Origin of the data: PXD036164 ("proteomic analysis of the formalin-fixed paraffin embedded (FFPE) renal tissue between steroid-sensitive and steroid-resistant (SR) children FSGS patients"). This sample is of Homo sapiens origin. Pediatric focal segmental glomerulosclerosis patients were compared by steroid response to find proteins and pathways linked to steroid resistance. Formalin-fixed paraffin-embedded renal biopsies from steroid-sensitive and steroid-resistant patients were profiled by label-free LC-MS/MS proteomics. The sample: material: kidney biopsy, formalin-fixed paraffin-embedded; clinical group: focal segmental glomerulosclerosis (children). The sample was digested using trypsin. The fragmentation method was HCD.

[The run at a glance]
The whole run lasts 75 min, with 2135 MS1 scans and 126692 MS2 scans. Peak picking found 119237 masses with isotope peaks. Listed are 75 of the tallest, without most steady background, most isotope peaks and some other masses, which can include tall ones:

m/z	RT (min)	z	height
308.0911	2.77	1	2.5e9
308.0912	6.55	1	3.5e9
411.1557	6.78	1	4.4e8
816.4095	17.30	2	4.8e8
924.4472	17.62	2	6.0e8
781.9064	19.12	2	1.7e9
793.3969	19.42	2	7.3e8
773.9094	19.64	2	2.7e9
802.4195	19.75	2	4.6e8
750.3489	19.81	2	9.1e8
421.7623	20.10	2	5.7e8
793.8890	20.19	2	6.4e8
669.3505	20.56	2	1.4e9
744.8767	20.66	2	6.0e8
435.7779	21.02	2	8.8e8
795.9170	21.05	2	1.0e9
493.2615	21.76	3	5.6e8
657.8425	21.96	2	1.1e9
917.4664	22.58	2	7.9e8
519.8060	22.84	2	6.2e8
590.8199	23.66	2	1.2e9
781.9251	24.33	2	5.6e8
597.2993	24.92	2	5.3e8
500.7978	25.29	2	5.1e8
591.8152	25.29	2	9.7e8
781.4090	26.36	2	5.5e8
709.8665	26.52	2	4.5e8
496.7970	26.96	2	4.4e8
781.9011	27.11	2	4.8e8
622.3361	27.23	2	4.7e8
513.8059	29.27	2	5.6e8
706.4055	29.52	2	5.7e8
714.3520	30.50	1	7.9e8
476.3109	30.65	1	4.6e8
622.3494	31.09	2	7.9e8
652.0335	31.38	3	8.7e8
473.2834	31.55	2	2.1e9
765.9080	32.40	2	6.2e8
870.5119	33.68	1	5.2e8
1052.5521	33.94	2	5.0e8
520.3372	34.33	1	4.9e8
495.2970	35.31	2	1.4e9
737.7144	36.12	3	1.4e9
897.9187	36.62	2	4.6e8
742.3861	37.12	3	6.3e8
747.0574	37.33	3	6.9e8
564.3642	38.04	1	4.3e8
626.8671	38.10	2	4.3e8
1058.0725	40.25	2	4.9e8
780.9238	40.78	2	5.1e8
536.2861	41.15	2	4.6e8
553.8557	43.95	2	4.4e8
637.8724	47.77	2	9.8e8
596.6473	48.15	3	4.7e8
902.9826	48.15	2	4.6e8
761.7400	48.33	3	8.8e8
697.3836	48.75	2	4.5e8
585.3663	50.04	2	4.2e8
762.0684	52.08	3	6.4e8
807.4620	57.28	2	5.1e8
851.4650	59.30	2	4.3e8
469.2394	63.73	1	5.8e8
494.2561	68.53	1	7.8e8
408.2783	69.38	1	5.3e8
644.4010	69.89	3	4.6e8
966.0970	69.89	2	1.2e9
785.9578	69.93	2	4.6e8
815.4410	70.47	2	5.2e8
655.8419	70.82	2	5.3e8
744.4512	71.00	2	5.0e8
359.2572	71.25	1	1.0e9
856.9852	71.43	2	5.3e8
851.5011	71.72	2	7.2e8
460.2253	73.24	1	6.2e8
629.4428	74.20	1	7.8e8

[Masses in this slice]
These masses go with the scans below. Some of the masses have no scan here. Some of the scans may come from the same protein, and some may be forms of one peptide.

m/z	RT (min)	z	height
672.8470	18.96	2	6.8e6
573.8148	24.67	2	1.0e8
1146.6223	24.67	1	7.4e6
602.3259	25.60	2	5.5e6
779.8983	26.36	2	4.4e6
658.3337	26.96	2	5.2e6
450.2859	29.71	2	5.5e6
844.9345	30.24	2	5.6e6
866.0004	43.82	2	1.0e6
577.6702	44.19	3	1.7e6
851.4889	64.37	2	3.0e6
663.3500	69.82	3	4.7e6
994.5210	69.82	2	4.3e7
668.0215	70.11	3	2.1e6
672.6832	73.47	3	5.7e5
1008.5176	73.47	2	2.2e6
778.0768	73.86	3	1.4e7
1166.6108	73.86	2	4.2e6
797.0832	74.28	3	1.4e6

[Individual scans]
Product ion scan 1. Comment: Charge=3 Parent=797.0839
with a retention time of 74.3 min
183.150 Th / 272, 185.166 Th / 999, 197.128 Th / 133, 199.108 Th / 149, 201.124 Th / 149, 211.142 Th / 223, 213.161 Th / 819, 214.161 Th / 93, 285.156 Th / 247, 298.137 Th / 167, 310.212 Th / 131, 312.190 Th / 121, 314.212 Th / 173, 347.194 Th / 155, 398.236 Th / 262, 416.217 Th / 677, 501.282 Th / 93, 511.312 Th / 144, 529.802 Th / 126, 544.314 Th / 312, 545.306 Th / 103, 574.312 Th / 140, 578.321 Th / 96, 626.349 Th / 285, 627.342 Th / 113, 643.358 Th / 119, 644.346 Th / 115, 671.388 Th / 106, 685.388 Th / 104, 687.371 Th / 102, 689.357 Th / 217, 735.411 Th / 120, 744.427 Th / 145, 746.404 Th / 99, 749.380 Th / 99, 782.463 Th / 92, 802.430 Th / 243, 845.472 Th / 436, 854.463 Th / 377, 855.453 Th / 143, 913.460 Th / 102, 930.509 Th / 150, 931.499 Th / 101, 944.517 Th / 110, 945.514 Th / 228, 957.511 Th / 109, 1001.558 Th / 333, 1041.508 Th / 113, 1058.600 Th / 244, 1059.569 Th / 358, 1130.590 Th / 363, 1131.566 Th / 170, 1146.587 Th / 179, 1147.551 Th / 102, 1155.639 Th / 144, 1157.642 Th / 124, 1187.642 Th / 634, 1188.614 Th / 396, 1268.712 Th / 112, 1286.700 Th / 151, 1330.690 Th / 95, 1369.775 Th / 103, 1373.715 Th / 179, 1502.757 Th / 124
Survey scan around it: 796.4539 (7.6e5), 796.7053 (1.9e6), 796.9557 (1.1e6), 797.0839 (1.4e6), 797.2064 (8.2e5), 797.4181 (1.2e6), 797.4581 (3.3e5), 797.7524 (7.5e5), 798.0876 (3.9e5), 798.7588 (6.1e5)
Peaks accounted for: 347.194 = y3, 574.312 = y5, 689.357 = y6, 802.430 = y7, 1130.590 = y10, 285.156 = b2, 398.236 = b3, 626.349 = b5, 854.463 = b7, 1146.587 = b9, 1330.690 = b11, 913.460 = y8-17, 1041.508 = y9-18
First choice: (+57.02)-LNLLDLDYELAEQLDNIAEK
Est. probability: 70%
Also possible: anything else [30%]

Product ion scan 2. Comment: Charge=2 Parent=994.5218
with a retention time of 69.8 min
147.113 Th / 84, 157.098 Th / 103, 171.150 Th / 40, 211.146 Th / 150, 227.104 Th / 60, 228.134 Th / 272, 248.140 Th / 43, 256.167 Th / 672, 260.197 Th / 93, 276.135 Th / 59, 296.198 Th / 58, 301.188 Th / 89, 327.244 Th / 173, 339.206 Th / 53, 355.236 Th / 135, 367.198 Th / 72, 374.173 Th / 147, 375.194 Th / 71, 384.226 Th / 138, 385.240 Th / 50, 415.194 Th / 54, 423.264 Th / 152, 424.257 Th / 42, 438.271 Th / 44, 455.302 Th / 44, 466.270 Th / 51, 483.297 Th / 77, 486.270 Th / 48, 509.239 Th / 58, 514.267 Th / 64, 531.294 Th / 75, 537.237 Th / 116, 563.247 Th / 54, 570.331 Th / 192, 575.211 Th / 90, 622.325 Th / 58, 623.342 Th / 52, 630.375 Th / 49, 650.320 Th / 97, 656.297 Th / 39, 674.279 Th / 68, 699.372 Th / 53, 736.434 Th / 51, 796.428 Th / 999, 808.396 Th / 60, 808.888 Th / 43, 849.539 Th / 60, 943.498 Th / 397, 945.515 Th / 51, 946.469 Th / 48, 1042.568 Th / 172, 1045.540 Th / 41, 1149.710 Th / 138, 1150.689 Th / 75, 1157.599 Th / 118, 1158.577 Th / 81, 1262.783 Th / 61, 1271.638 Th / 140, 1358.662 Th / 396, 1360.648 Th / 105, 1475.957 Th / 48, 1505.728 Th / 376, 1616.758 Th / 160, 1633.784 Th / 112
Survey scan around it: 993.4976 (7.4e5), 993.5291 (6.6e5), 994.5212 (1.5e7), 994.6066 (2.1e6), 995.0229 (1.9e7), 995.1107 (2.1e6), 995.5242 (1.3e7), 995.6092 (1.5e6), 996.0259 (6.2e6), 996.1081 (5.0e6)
Peaks accounted for: 147.113 = y1, 260.197 = y2, 423.264 = y3, 570.331 = y4, 699.372 = y5, 796.428 = y6, 943.498 = y7, 1042.568 = y8, 1157.599 = y9, 1271.638 = y10, 1358.662 = y11, 1505.728 = y12, 1633.784 = y13, 157.098 = b2, 256.167 = b3, 355.236 = b4, 483.297 = b5, 946.469 = b9, 1045.540 = b10, 1616.758 = y13-17, 808.396 = y13-18^2+, 808.888 = y13-17^2+, 466.270 = b5-17, 455.302 = a5, 227.104 = int. PE, 228.134 = int. VQ, 248.140 = int. QF-28, 276.135 = int. QF, 374.173 = int. FPE, 384.226 = int. GVVQ, 537.237 = int. PEFY, 650.320 = int. PEFYL
First choice: VGVVQFSNDVFPEFYLK
Est. probability: 99%

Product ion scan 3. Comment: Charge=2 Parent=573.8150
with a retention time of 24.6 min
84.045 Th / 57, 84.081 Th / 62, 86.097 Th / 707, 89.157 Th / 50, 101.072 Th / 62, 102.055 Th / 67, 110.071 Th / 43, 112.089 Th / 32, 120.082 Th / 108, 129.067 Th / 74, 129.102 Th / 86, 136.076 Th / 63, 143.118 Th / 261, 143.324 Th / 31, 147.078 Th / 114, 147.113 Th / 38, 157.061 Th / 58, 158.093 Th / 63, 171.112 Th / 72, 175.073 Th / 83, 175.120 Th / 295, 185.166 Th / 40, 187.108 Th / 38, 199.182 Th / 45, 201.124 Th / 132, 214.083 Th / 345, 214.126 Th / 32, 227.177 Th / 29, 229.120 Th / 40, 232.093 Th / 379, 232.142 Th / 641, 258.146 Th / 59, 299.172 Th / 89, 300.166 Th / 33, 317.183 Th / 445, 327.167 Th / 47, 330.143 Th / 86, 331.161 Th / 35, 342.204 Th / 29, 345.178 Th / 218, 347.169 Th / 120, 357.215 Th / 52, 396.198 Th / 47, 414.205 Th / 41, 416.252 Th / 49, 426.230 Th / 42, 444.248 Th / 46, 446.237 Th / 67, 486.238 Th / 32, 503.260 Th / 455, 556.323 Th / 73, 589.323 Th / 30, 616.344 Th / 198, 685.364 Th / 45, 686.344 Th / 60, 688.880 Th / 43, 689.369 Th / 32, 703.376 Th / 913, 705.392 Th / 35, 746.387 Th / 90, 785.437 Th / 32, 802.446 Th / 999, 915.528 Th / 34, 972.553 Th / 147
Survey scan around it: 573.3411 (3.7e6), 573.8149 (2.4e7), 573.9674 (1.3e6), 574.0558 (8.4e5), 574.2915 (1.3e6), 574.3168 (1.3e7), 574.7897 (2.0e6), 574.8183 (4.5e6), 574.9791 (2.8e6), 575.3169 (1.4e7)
Peaks accounted for: 175.120 = y1, 347.169 = y3, 446.237 = y4, 503.260 = y5, 616.344 = y6, 703.376 = y7, 802.446 = y8, 915.528 = y9, 972.553 = y10, 175.073 = b2, 232.093 = b3, 345.178 = b4, 444.248 = b5, 158.093 = y1-17, 330.143 = y3-17, 486.238 = y5-17, 300.166 = y6-17^2+, 685.364 = y7-18, 686.344 = y7-17, 157.061 = b2-18, 214.083 = b3-18, 327.167 = b4-18, 147.078 = a2, 317.183 = a4, 416.252 = a5, 143.118 = int. GI-28, 171.112 = int. GI, 187.108 = int. VS, 201.124 = int. SL, 258.146 = int. SGI, 357.215 = int. SGIV, 86.097 = imm(L/I), 112.089 = imm(R-17)
First choice: SSGIVSLGVGDR
Est. probability: 99%

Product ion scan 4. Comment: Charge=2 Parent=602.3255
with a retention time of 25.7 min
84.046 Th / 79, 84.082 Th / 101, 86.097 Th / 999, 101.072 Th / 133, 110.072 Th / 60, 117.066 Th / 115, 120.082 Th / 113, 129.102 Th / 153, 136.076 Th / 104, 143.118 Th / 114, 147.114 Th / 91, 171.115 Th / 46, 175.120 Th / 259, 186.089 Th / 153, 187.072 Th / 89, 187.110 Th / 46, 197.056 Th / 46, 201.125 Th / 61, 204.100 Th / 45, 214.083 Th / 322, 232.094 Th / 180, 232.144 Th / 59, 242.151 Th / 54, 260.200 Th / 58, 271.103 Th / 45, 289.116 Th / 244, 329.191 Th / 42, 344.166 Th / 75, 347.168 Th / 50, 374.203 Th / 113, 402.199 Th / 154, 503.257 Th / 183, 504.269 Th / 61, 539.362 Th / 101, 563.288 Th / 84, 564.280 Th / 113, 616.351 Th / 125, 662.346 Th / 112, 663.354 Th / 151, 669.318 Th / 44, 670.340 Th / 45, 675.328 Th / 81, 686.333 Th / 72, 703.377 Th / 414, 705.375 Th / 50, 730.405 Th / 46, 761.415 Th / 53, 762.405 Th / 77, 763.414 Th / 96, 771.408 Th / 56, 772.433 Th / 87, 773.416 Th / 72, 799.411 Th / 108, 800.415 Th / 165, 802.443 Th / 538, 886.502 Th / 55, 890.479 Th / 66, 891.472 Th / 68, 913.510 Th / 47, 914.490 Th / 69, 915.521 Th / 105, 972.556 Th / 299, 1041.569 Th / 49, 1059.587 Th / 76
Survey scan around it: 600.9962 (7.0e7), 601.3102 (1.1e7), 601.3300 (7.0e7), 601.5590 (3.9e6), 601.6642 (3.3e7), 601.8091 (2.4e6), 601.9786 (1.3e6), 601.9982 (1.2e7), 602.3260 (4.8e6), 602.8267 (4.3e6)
Compared with scan 3, this peptide measures about 57.02 Da heavier. The peaks in common include scan 3's y1, y3, y5, y6, y7, y8, y9 and y10. Shifted by that mass: scan 3's b2 to 232.094, b3 to 289.116, b4 to 402.199.
Peaks accounted for: 175.120 = y1, 347.168 = y3, 503.257 = y5, 616.351 = y6, 703.377 = y7, 802.443 = y8, 915.521 = y9, 972.556 = y10, 1059.587 = y11, 232.094 = b2, 289.116 = b3, 402.199 = b4, 914.490 = b10, 1041.569 = y11-18, 214.083 = b2-18, 271.103 = b3-18, 117.066 = a1, 204.100 = a2, 374.203 = a4, 886.502 = a10, 143.118 = int. GI-28, 171.115 = int. GI, 187.110 = int. VS, 201.125 = int. SL, 86.097 = imm(L/I)
First choice: (+57.02)-SSGIVSLGVGDR
Est. probability: 85%
Also possible: anything else [15%]

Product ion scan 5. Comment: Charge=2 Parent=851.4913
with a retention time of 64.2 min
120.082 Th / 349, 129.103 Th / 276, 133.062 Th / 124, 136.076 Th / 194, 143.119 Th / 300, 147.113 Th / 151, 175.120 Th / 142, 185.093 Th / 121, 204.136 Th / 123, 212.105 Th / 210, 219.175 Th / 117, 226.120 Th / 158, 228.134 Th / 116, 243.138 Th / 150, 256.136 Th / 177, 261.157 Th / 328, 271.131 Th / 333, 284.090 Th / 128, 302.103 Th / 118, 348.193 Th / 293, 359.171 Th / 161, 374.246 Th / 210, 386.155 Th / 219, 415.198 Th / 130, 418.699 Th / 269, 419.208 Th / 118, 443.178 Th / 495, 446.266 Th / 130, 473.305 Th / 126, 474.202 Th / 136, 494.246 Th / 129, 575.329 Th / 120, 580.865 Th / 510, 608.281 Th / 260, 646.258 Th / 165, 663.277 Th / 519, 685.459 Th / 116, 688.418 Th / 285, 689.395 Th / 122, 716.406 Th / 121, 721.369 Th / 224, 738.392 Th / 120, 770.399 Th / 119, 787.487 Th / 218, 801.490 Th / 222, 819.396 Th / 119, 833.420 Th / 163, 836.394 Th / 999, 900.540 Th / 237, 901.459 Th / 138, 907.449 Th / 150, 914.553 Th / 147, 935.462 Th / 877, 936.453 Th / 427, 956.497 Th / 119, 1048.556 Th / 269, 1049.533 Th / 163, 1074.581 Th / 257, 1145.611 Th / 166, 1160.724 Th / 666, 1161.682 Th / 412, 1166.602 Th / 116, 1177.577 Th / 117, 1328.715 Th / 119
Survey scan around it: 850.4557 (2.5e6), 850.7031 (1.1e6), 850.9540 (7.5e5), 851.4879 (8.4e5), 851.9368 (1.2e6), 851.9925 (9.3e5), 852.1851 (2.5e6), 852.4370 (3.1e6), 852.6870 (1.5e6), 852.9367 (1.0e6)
Peaks accounted for: 147.113 = y1, 204.136 = y2, 261.157 = y3, 374.246 = y4, 473.305 = y5, 685.459 = y7, 1160.724 = y11, 580.865 = y11^2+, 716.406 = y14^2+, 271.131 = b2, 386.155 = b3, 443.178 = b4, 1328.715 = b12, 129.103 = y1-18, 243.138 = a2, 228.134 = int. LGG, 575.329 = int. PQHLV, 688.418 = int. PQHLVL
First choice: (+27.99)-IEDGVPQHLVLVLGGK
Est. probability: 90%

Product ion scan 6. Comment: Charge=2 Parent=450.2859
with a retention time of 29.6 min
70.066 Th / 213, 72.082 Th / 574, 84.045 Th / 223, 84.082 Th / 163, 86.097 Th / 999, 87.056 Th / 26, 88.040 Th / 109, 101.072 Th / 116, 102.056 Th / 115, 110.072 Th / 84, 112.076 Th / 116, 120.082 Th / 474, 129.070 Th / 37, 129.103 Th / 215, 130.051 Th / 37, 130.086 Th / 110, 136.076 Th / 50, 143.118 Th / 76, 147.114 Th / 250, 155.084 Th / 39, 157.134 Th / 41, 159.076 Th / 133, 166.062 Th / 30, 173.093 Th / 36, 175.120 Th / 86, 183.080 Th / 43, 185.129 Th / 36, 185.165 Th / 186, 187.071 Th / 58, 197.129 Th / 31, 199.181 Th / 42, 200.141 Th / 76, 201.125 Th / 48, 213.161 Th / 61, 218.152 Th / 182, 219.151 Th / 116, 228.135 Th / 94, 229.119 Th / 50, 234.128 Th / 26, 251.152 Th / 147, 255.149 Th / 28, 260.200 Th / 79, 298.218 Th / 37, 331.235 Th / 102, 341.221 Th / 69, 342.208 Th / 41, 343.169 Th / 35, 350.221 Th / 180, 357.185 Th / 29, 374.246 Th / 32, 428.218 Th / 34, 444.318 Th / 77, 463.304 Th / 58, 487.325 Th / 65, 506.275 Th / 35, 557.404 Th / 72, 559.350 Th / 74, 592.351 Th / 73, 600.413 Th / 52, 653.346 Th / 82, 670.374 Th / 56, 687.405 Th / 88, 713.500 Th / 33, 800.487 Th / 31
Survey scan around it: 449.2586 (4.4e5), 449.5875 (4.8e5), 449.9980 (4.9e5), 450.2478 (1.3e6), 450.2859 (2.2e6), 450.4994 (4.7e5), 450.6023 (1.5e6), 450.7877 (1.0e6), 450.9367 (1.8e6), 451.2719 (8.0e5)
Peaks accounted for: 147.114 = y1, 218.152 = y2, 331.235 = y3, 444.318 = y4, 687.405 = y6, 213.161 = b2, 342.208 = b3, 129.103 = y1-18, 130.086 = y1-17, 200.141 = y2-18, 201.125 = y2-17, 670.374 = y6-17, 185.165 = a2, 341.221 = int. NIL, 72.082 = imm(V), 84.045 = imm(E-18), 84.082 = imm(K-17), 86.097 = imm(L/I), 87.056 = imm(N), 102.056 = imm(E)
First choice: LVENILAK
Est. probability: 85%
Also possible: anything else [15%]

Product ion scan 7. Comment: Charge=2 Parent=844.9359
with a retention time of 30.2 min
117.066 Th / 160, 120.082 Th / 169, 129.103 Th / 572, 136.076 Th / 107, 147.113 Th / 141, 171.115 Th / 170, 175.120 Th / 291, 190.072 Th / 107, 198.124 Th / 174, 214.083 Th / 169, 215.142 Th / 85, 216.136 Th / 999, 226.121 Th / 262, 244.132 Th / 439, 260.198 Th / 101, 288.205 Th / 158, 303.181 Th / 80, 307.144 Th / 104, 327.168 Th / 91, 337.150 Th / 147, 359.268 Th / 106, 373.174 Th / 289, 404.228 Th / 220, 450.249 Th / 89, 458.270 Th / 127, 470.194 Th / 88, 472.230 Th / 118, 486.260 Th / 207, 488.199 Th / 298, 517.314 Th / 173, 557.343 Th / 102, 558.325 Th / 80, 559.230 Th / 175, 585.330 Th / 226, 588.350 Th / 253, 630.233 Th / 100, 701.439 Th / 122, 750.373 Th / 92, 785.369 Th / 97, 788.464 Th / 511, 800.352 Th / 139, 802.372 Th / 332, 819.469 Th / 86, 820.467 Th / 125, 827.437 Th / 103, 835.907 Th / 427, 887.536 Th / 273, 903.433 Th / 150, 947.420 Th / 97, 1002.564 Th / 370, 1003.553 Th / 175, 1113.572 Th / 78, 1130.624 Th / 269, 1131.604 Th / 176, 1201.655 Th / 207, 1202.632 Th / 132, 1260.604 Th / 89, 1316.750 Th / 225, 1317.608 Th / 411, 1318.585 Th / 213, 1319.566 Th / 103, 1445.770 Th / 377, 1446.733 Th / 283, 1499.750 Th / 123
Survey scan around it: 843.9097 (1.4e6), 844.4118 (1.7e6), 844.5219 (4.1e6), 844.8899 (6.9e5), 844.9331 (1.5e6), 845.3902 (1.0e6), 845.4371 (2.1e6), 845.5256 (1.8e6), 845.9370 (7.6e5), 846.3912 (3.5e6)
Peaks accounted for: 175.120 = y1, 303.181 = y2, 404.228 = y3, 517.314 = y4, 588.350 = y5, 701.439 = y6, 788.464 = y7, 887.536 = y8, 1002.564 = y9, 1130.624 = y10, 1201.655 = y11, 244.132 = b2, 373.174 = b3, 488.199 = b4, 559.230 = b5, 226.121 = b2-18, 470.194 = b4-18, 117.066 = a1, 216.136 = a2, 215.142 = int. LT
First choice: (+57.02)-SVEDAQDVSLALTQR
Est. probability: 70%
Also possible: anything else [30%]

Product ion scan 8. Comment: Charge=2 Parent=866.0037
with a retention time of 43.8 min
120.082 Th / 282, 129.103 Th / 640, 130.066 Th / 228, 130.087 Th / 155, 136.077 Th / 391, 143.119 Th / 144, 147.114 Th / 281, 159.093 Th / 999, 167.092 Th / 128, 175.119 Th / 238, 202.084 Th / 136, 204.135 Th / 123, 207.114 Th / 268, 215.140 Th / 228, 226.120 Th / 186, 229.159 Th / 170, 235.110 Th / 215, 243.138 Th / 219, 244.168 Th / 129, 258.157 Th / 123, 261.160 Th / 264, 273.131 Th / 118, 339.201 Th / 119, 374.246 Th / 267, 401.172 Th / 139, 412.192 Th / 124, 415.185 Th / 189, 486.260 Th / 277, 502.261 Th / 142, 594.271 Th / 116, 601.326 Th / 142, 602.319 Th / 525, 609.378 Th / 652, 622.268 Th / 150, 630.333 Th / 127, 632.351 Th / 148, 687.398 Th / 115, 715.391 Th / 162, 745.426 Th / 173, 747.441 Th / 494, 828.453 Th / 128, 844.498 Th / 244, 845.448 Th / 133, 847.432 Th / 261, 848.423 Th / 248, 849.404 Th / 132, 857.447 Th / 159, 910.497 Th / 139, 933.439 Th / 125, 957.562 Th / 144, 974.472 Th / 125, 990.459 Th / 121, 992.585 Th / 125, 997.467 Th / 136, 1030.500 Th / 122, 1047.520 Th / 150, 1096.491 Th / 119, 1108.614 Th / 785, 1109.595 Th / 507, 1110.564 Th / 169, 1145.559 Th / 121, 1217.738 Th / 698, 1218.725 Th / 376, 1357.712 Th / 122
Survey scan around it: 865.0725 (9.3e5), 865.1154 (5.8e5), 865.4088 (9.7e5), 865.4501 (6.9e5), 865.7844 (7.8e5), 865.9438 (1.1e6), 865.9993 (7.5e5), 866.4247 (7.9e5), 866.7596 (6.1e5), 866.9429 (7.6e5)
Relative to scan 5, this peptide measures about 29.02 Da heavier. Shared peaks include scan 5's y1, y2, y3 and y4. Shifted by that mass: that scan's b3 to 415.185 (b4 here).
Peaks accounted for: 147.114 = y1, 204.135 = y2, 261.160 = y3, 374.246 = y4, 1217.738 = y11, 609.378 = y11^2+, 243.138 = b2, 415.185 = b4, 933.439 = b8, 129.103 = y1-18, 130.087 = y1-17, 215.140 = a2, 401.172 = int. EDGV, 632.351 = int. PQH(+57.02)LV
First choice: IEDGVPQH(+57.02)LVLVLGGK
Est. probability: 70%
Also possible: anything else [30%]

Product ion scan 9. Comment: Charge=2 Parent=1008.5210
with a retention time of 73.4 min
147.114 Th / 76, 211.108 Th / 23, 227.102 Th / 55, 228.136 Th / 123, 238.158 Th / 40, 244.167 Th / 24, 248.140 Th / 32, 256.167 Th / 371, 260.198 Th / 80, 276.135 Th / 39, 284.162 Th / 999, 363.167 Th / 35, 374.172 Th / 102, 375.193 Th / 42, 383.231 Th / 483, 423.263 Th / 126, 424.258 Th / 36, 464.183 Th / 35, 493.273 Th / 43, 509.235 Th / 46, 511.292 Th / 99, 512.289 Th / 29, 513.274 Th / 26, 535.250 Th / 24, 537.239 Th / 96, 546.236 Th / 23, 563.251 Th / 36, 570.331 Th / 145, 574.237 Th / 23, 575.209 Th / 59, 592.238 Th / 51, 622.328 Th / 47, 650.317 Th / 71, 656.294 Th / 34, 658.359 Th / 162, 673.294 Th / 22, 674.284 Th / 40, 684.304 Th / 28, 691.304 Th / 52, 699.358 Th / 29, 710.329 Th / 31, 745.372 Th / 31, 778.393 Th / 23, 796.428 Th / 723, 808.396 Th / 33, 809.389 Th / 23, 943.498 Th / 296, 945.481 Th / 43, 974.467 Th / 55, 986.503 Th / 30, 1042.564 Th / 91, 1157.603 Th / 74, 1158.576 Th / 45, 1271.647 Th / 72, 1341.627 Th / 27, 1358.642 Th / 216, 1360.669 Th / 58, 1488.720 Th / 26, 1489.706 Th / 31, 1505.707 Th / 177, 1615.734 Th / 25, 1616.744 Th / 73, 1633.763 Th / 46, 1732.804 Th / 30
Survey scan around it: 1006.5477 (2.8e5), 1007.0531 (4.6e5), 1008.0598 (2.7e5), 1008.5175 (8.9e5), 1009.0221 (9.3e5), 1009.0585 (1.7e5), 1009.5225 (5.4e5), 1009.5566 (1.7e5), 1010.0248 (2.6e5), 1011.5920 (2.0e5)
Relative to scan 2, the neutral mass is about 28.00 Da heavier. Shared peaks include that scan's y2, y3, y4, y6, y7, y8, y9 and y10. Moved by the same mass: scan 2's b3 to 284.162, b4 to 383.231, b5 to 511.292, b9 to 974.467.
Peaks accounted for: 147.114 = y1, 260.198 = y2, 423.263 = y3, 570.331 = y4, 796.428 = y6, 943.498 = y7, 1042.564 = y8, 1157.603 = y9, 1271.647 = y10, 284.162 = b3, 383.231 = b4, 511.292 = b5, 658.359 = b6, 974.467 = b9, 513.274 = y8-17^2+, 1341.627 = y11-17, 1488.720 = y12-17, 808.396 = y13-18^2+, 493.273 = b5-18, 256.167 = a3, 227.102 = int. PE, 228.136 = int. VQ, 248.140 = int. QF-28, 276.135 = int. QF, 363.167 = int. QFS, 374.172 = int. FPE, 464.183 = int. FSND, 537.239 = int. PEFY, 650.317 = int. PEFYL
First choice: (+27.99)-VGVVQFSNDVFPEFYLK
Est. probability: 90%

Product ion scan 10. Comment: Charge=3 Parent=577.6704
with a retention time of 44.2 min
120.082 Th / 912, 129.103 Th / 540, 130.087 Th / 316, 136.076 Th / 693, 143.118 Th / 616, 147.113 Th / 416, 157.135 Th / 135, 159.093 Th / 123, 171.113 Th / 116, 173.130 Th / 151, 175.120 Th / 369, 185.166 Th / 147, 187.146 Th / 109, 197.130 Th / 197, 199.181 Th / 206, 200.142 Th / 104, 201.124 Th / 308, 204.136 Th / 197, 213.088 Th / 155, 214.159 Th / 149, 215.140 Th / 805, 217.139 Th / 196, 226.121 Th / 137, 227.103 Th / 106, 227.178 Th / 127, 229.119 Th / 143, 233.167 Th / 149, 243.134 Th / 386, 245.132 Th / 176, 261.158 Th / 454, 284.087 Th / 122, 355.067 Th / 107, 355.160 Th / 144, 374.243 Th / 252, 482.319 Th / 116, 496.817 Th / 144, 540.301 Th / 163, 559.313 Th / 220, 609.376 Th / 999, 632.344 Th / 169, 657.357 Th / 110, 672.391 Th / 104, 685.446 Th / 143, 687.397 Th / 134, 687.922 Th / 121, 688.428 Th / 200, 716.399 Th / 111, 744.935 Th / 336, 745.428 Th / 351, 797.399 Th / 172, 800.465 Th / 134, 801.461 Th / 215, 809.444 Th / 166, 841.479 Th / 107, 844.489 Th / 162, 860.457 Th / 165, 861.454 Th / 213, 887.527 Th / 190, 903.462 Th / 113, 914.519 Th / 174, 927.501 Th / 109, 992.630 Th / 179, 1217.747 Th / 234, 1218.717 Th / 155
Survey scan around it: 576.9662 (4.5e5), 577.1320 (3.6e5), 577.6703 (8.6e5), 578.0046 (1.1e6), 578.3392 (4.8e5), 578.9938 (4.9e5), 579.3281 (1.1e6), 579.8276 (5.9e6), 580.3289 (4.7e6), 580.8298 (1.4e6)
Against scan 5, the neutral mass is about 29.02 Da heavier. Recurring here: that scan's y1, y2, y3 and y4.
Peaks accounted for: 147.113 = y1, 204.136 = y2, 261.158 = y3, 374.243 = y4, 992.630 = y9, 496.817 = y9^2+, 1217.747 = y11, 609.376 = y11^2+, 744.935 = y14^2+, 243.134 = b2, 129.103 = y1-18, 130.087 = y1-17, 215.140 = a2
First choice: IEDGVPQH(+57.02)LVLVLGGK
Est. probability: 70%
Also possible: anything else [30%]

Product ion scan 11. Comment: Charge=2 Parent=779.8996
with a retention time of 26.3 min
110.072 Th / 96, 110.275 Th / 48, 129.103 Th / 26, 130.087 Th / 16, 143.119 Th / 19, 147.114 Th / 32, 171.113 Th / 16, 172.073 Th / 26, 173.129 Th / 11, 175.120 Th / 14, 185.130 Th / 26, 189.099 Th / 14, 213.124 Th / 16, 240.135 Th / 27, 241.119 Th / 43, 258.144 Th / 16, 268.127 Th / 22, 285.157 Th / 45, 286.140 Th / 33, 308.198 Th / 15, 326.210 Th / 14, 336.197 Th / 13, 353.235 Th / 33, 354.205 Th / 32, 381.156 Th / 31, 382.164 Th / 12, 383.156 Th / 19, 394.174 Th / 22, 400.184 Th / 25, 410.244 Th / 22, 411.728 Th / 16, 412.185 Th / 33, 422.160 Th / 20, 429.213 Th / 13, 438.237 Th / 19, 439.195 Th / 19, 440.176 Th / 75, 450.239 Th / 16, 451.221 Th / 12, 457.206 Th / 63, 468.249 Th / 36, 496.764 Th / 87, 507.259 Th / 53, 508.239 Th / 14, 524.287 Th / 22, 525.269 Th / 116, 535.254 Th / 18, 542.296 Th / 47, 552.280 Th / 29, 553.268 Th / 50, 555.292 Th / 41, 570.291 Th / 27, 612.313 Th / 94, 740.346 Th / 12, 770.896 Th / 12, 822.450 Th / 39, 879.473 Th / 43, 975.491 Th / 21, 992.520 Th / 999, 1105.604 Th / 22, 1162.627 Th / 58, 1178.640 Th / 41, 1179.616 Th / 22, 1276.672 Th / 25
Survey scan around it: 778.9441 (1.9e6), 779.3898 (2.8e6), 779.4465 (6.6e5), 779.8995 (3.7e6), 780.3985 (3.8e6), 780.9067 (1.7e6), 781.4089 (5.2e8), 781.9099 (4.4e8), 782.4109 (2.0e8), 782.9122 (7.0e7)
Peaks accounted for: no ion series assigned
First choice: unidentified

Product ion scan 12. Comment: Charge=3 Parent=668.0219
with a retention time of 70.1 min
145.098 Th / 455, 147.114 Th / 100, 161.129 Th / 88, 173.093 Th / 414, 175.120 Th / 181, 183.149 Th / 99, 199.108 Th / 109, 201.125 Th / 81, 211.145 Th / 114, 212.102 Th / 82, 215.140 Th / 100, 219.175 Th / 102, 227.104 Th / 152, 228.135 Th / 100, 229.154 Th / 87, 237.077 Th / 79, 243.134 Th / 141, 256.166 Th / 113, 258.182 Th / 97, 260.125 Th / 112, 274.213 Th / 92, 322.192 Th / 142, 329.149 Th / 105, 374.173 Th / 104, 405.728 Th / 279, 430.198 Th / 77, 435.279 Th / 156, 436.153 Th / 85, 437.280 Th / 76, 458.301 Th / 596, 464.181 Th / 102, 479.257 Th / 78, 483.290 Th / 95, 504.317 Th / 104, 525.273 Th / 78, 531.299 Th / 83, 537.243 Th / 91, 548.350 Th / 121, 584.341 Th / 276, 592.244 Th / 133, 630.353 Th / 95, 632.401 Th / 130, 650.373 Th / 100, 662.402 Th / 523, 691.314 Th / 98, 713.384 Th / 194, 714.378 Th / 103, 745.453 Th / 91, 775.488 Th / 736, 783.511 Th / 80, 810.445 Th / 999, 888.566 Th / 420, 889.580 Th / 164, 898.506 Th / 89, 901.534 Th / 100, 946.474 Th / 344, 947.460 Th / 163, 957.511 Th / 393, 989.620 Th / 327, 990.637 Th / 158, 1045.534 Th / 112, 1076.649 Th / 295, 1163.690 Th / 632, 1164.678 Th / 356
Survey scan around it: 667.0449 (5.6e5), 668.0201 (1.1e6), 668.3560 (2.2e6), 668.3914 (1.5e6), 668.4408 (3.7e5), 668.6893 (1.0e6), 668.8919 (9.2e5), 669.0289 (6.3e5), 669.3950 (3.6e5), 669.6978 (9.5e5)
Peaks accounted for: no ion series assigned
First choice: no reliable match

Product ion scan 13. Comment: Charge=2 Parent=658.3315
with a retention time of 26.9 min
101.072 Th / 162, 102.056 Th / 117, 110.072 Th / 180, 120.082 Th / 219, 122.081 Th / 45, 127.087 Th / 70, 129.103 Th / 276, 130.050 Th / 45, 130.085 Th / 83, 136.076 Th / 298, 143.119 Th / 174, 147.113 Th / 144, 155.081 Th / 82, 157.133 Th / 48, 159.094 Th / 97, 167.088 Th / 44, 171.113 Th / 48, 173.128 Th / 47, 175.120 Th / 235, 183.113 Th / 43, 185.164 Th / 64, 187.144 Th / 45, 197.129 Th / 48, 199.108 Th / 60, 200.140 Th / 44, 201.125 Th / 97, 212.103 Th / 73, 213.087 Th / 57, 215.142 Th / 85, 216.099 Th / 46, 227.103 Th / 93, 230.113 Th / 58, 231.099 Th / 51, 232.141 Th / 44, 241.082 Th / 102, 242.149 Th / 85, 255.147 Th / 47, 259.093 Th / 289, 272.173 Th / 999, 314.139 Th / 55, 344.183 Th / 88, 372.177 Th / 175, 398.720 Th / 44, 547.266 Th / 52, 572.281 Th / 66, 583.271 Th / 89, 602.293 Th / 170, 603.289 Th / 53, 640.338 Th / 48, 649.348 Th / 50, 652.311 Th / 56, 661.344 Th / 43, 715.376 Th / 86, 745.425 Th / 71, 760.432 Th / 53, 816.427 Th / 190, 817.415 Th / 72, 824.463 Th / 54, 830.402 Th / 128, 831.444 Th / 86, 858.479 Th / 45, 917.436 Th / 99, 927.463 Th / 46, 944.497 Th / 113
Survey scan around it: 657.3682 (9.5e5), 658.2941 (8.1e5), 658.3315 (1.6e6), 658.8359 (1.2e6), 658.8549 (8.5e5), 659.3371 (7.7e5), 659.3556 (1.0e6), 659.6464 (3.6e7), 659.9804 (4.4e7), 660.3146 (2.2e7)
Peaks accounted for: 175.120 = y1, 272.173 = y2, 602.293 = y5, 715.376 = y6, 816.427 = y7, 130.050 = b1, 259.093 = b2, 372.177 = b3, 255.147 = y2-17, 927.463 = y8-17, 241.082 = b2-18, 583.271 = b5-18, 102.056 = a1, 231.099 = a2, 344.183 = a3, 187.144 = int. TI-28, 197.129 = int. TI-18, 212.103 = int. QT-18, 213.087 = int. DP, 215.142 = int. TI, 216.099 = int. TN, 230.113 = int. QT, 242.149 = int. LQ, 101.072 = imm(Q)
First choice: (+27.99)-TELQTITNDPR
Est. probability: 85%
Also possible: anything else [15%]

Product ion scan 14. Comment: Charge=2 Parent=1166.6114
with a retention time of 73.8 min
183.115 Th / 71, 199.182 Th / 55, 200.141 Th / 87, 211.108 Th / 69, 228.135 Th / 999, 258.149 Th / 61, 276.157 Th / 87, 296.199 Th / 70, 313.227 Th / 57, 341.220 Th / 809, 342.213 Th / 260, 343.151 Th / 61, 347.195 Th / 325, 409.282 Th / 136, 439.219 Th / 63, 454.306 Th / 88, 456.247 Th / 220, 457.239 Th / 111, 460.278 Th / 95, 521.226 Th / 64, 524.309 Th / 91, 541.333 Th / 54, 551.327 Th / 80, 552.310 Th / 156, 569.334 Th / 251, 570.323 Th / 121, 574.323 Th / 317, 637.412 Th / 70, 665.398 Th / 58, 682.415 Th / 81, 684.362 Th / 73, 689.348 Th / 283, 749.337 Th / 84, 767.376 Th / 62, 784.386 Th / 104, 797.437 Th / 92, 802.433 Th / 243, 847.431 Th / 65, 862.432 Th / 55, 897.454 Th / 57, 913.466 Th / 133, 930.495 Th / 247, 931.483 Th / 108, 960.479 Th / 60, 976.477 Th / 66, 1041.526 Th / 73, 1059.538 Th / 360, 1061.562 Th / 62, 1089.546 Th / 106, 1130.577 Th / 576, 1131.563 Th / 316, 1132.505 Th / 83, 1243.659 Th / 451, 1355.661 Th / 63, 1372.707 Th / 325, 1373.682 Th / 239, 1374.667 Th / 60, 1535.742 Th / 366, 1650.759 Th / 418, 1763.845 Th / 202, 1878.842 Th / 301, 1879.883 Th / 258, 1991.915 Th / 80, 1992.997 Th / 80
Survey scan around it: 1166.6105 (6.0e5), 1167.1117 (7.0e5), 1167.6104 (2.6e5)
Peaks accounted for: 276.157 = y2, 347.195 = y3, 460.278 = y4, 574.323 = y5, 689.348 = y6, 802.433 = y7, 930.495 = y8, 1059.538 = y9, 1130.577 = y10, 1243.659 = y11, 1372.707 = y12, 228.135 = b2, 341.220 = b3, 454.306 = b4, 569.334 = b5, 682.415 = b6, 797.437 = b7, 1089.546 = b9, 258.149 = y2-18, 913.466 = y8-17, 1041.526 = y9-18, 1355.661 = y12-17, 211.108 = b2-17, 551.327 = b5-18, 552.310 = b5-17, 665.398 = b6-17, 200.141 = a2, 313.227 = a3, 1061.562 = a9, 456.247 = int. NLLD, 521.226 = int. LDYE
First choice: LNLLDLDYELAEQLDNIAEK
Est. probability: 99%

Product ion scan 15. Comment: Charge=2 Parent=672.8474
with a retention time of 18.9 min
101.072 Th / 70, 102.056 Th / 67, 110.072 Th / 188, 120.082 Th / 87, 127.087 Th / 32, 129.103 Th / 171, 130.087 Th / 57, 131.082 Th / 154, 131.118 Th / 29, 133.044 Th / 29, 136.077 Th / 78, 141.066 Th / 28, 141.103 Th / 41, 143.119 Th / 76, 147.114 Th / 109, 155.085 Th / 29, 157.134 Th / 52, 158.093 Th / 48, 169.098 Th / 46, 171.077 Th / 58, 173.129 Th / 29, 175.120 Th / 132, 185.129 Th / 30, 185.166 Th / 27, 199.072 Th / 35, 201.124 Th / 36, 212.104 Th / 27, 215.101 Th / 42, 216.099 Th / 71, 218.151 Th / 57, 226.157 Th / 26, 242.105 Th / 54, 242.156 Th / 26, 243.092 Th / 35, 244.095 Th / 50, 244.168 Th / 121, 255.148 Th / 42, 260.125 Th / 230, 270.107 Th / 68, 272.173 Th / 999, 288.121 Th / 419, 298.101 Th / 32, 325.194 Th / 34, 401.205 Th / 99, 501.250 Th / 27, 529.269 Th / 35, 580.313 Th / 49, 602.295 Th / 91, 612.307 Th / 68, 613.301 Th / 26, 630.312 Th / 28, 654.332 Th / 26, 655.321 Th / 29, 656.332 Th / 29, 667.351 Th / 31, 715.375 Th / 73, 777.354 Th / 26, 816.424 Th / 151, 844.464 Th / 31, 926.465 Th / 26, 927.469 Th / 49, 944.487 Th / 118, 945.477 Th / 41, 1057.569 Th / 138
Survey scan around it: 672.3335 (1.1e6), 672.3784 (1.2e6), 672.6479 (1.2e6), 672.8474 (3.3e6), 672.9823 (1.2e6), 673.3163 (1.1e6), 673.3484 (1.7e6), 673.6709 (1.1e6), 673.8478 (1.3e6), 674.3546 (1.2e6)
Compared with scan 13, the neutral mass is about 29.03 Da heavier. Recurring here: that scan's y1, y2, y5, y6 and y7. Moved by the same mass: scan 13's b2 to 288.121, b3 to 401.205.
Peaks accounted for: 175.120 = y1, 272.173 = y2, 501.250 = y4, 602.295 = y5, 715.375 = y6, 816.424 = y7, 944.487 = y8, 1057.569 = y9, 288.121 = b2, 401.205 = b3, 529.269 = b4, 630.312 = b5, 158.093 = y1-17, 255.148 = y2-17, 926.465 = y8-18, 927.469 = y8-17, 270.107 = b2-18, 612.307 = b5-18, 131.082 = a1, 260.125 = a2, 216.099 = int. TN, 101.072 = imm(Q), 102.056 = imm(E)
First choice: (+57.02)-TELQTITNDPR
Est. probability: 60%
Also possible: TE(+57.02)LQTITNDPR [10%]; anything else [30%]
The doubt is over which residue is modified.

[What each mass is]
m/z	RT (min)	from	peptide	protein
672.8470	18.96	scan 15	(+57.02)-TELQTITNDPR (uncertain)	COL6A3, if the peptide is right
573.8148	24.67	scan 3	SSGIVSLGVGDR	COL6A3
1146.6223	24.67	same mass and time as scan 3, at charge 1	SSGIVSLGVGDR	COL6A3
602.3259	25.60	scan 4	(+57.02)-SSGIVSLGVGDR	COL6A3
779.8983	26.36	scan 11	not assigned	-
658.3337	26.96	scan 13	(+27.99)-TELQTITNDPR	COL6A3
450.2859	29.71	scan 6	LVENILAK	-
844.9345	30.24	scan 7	(+57.02)-SVEDAQDVSLALTQR (uncertain)	COL6A3, if the peptide is right
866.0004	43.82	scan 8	IEDGVPQH(+57.02)LVLVLGGK (uncertain)	COL6A3, if the peptide is right
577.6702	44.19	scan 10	IEDGVPQH(+57.02)LVLVLGGK (uncertain)	COL6A3, if the peptide is right
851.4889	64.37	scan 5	(+27.99)-IEDGVPQHLVLVLGGK	COL6A3
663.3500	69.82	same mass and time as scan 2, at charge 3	VGVVQFSNDVFPEFYLK	COL6A3
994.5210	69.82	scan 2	VGVVQFSNDVFPEFYLK	COL6A3
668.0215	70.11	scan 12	not assigned	-
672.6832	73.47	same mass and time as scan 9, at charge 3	(+27.99)-VGVVQFSNDVFPEFYLK	COL6A3
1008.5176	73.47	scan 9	(+27.99)-VGVVQFSNDVFPEFYLK	COL6A3
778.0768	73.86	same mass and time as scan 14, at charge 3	LNLLDLDYELAEQLDNIAEK	COL6A3
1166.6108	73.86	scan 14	LNLLDLDYELAEQLDNIAEK	COL6A3
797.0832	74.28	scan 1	(+57.02)-LNLLDLDYELAEQLDNIAEK (uncertain)	COL6A3, if the peptide is right

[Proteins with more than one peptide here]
- Scans 2, 3, 4, 5, 9, 13 and 14: 5 peptides of Collagen alpha-3(VI) chain (COL6A3, P12111). These scans cover residues 1475-1491, 1536-1551, 1565-1576, 1581-1591 and 2008-2027 of its 3177 residues. Scans 1, 7, 8, 10 and 15 may belong here too.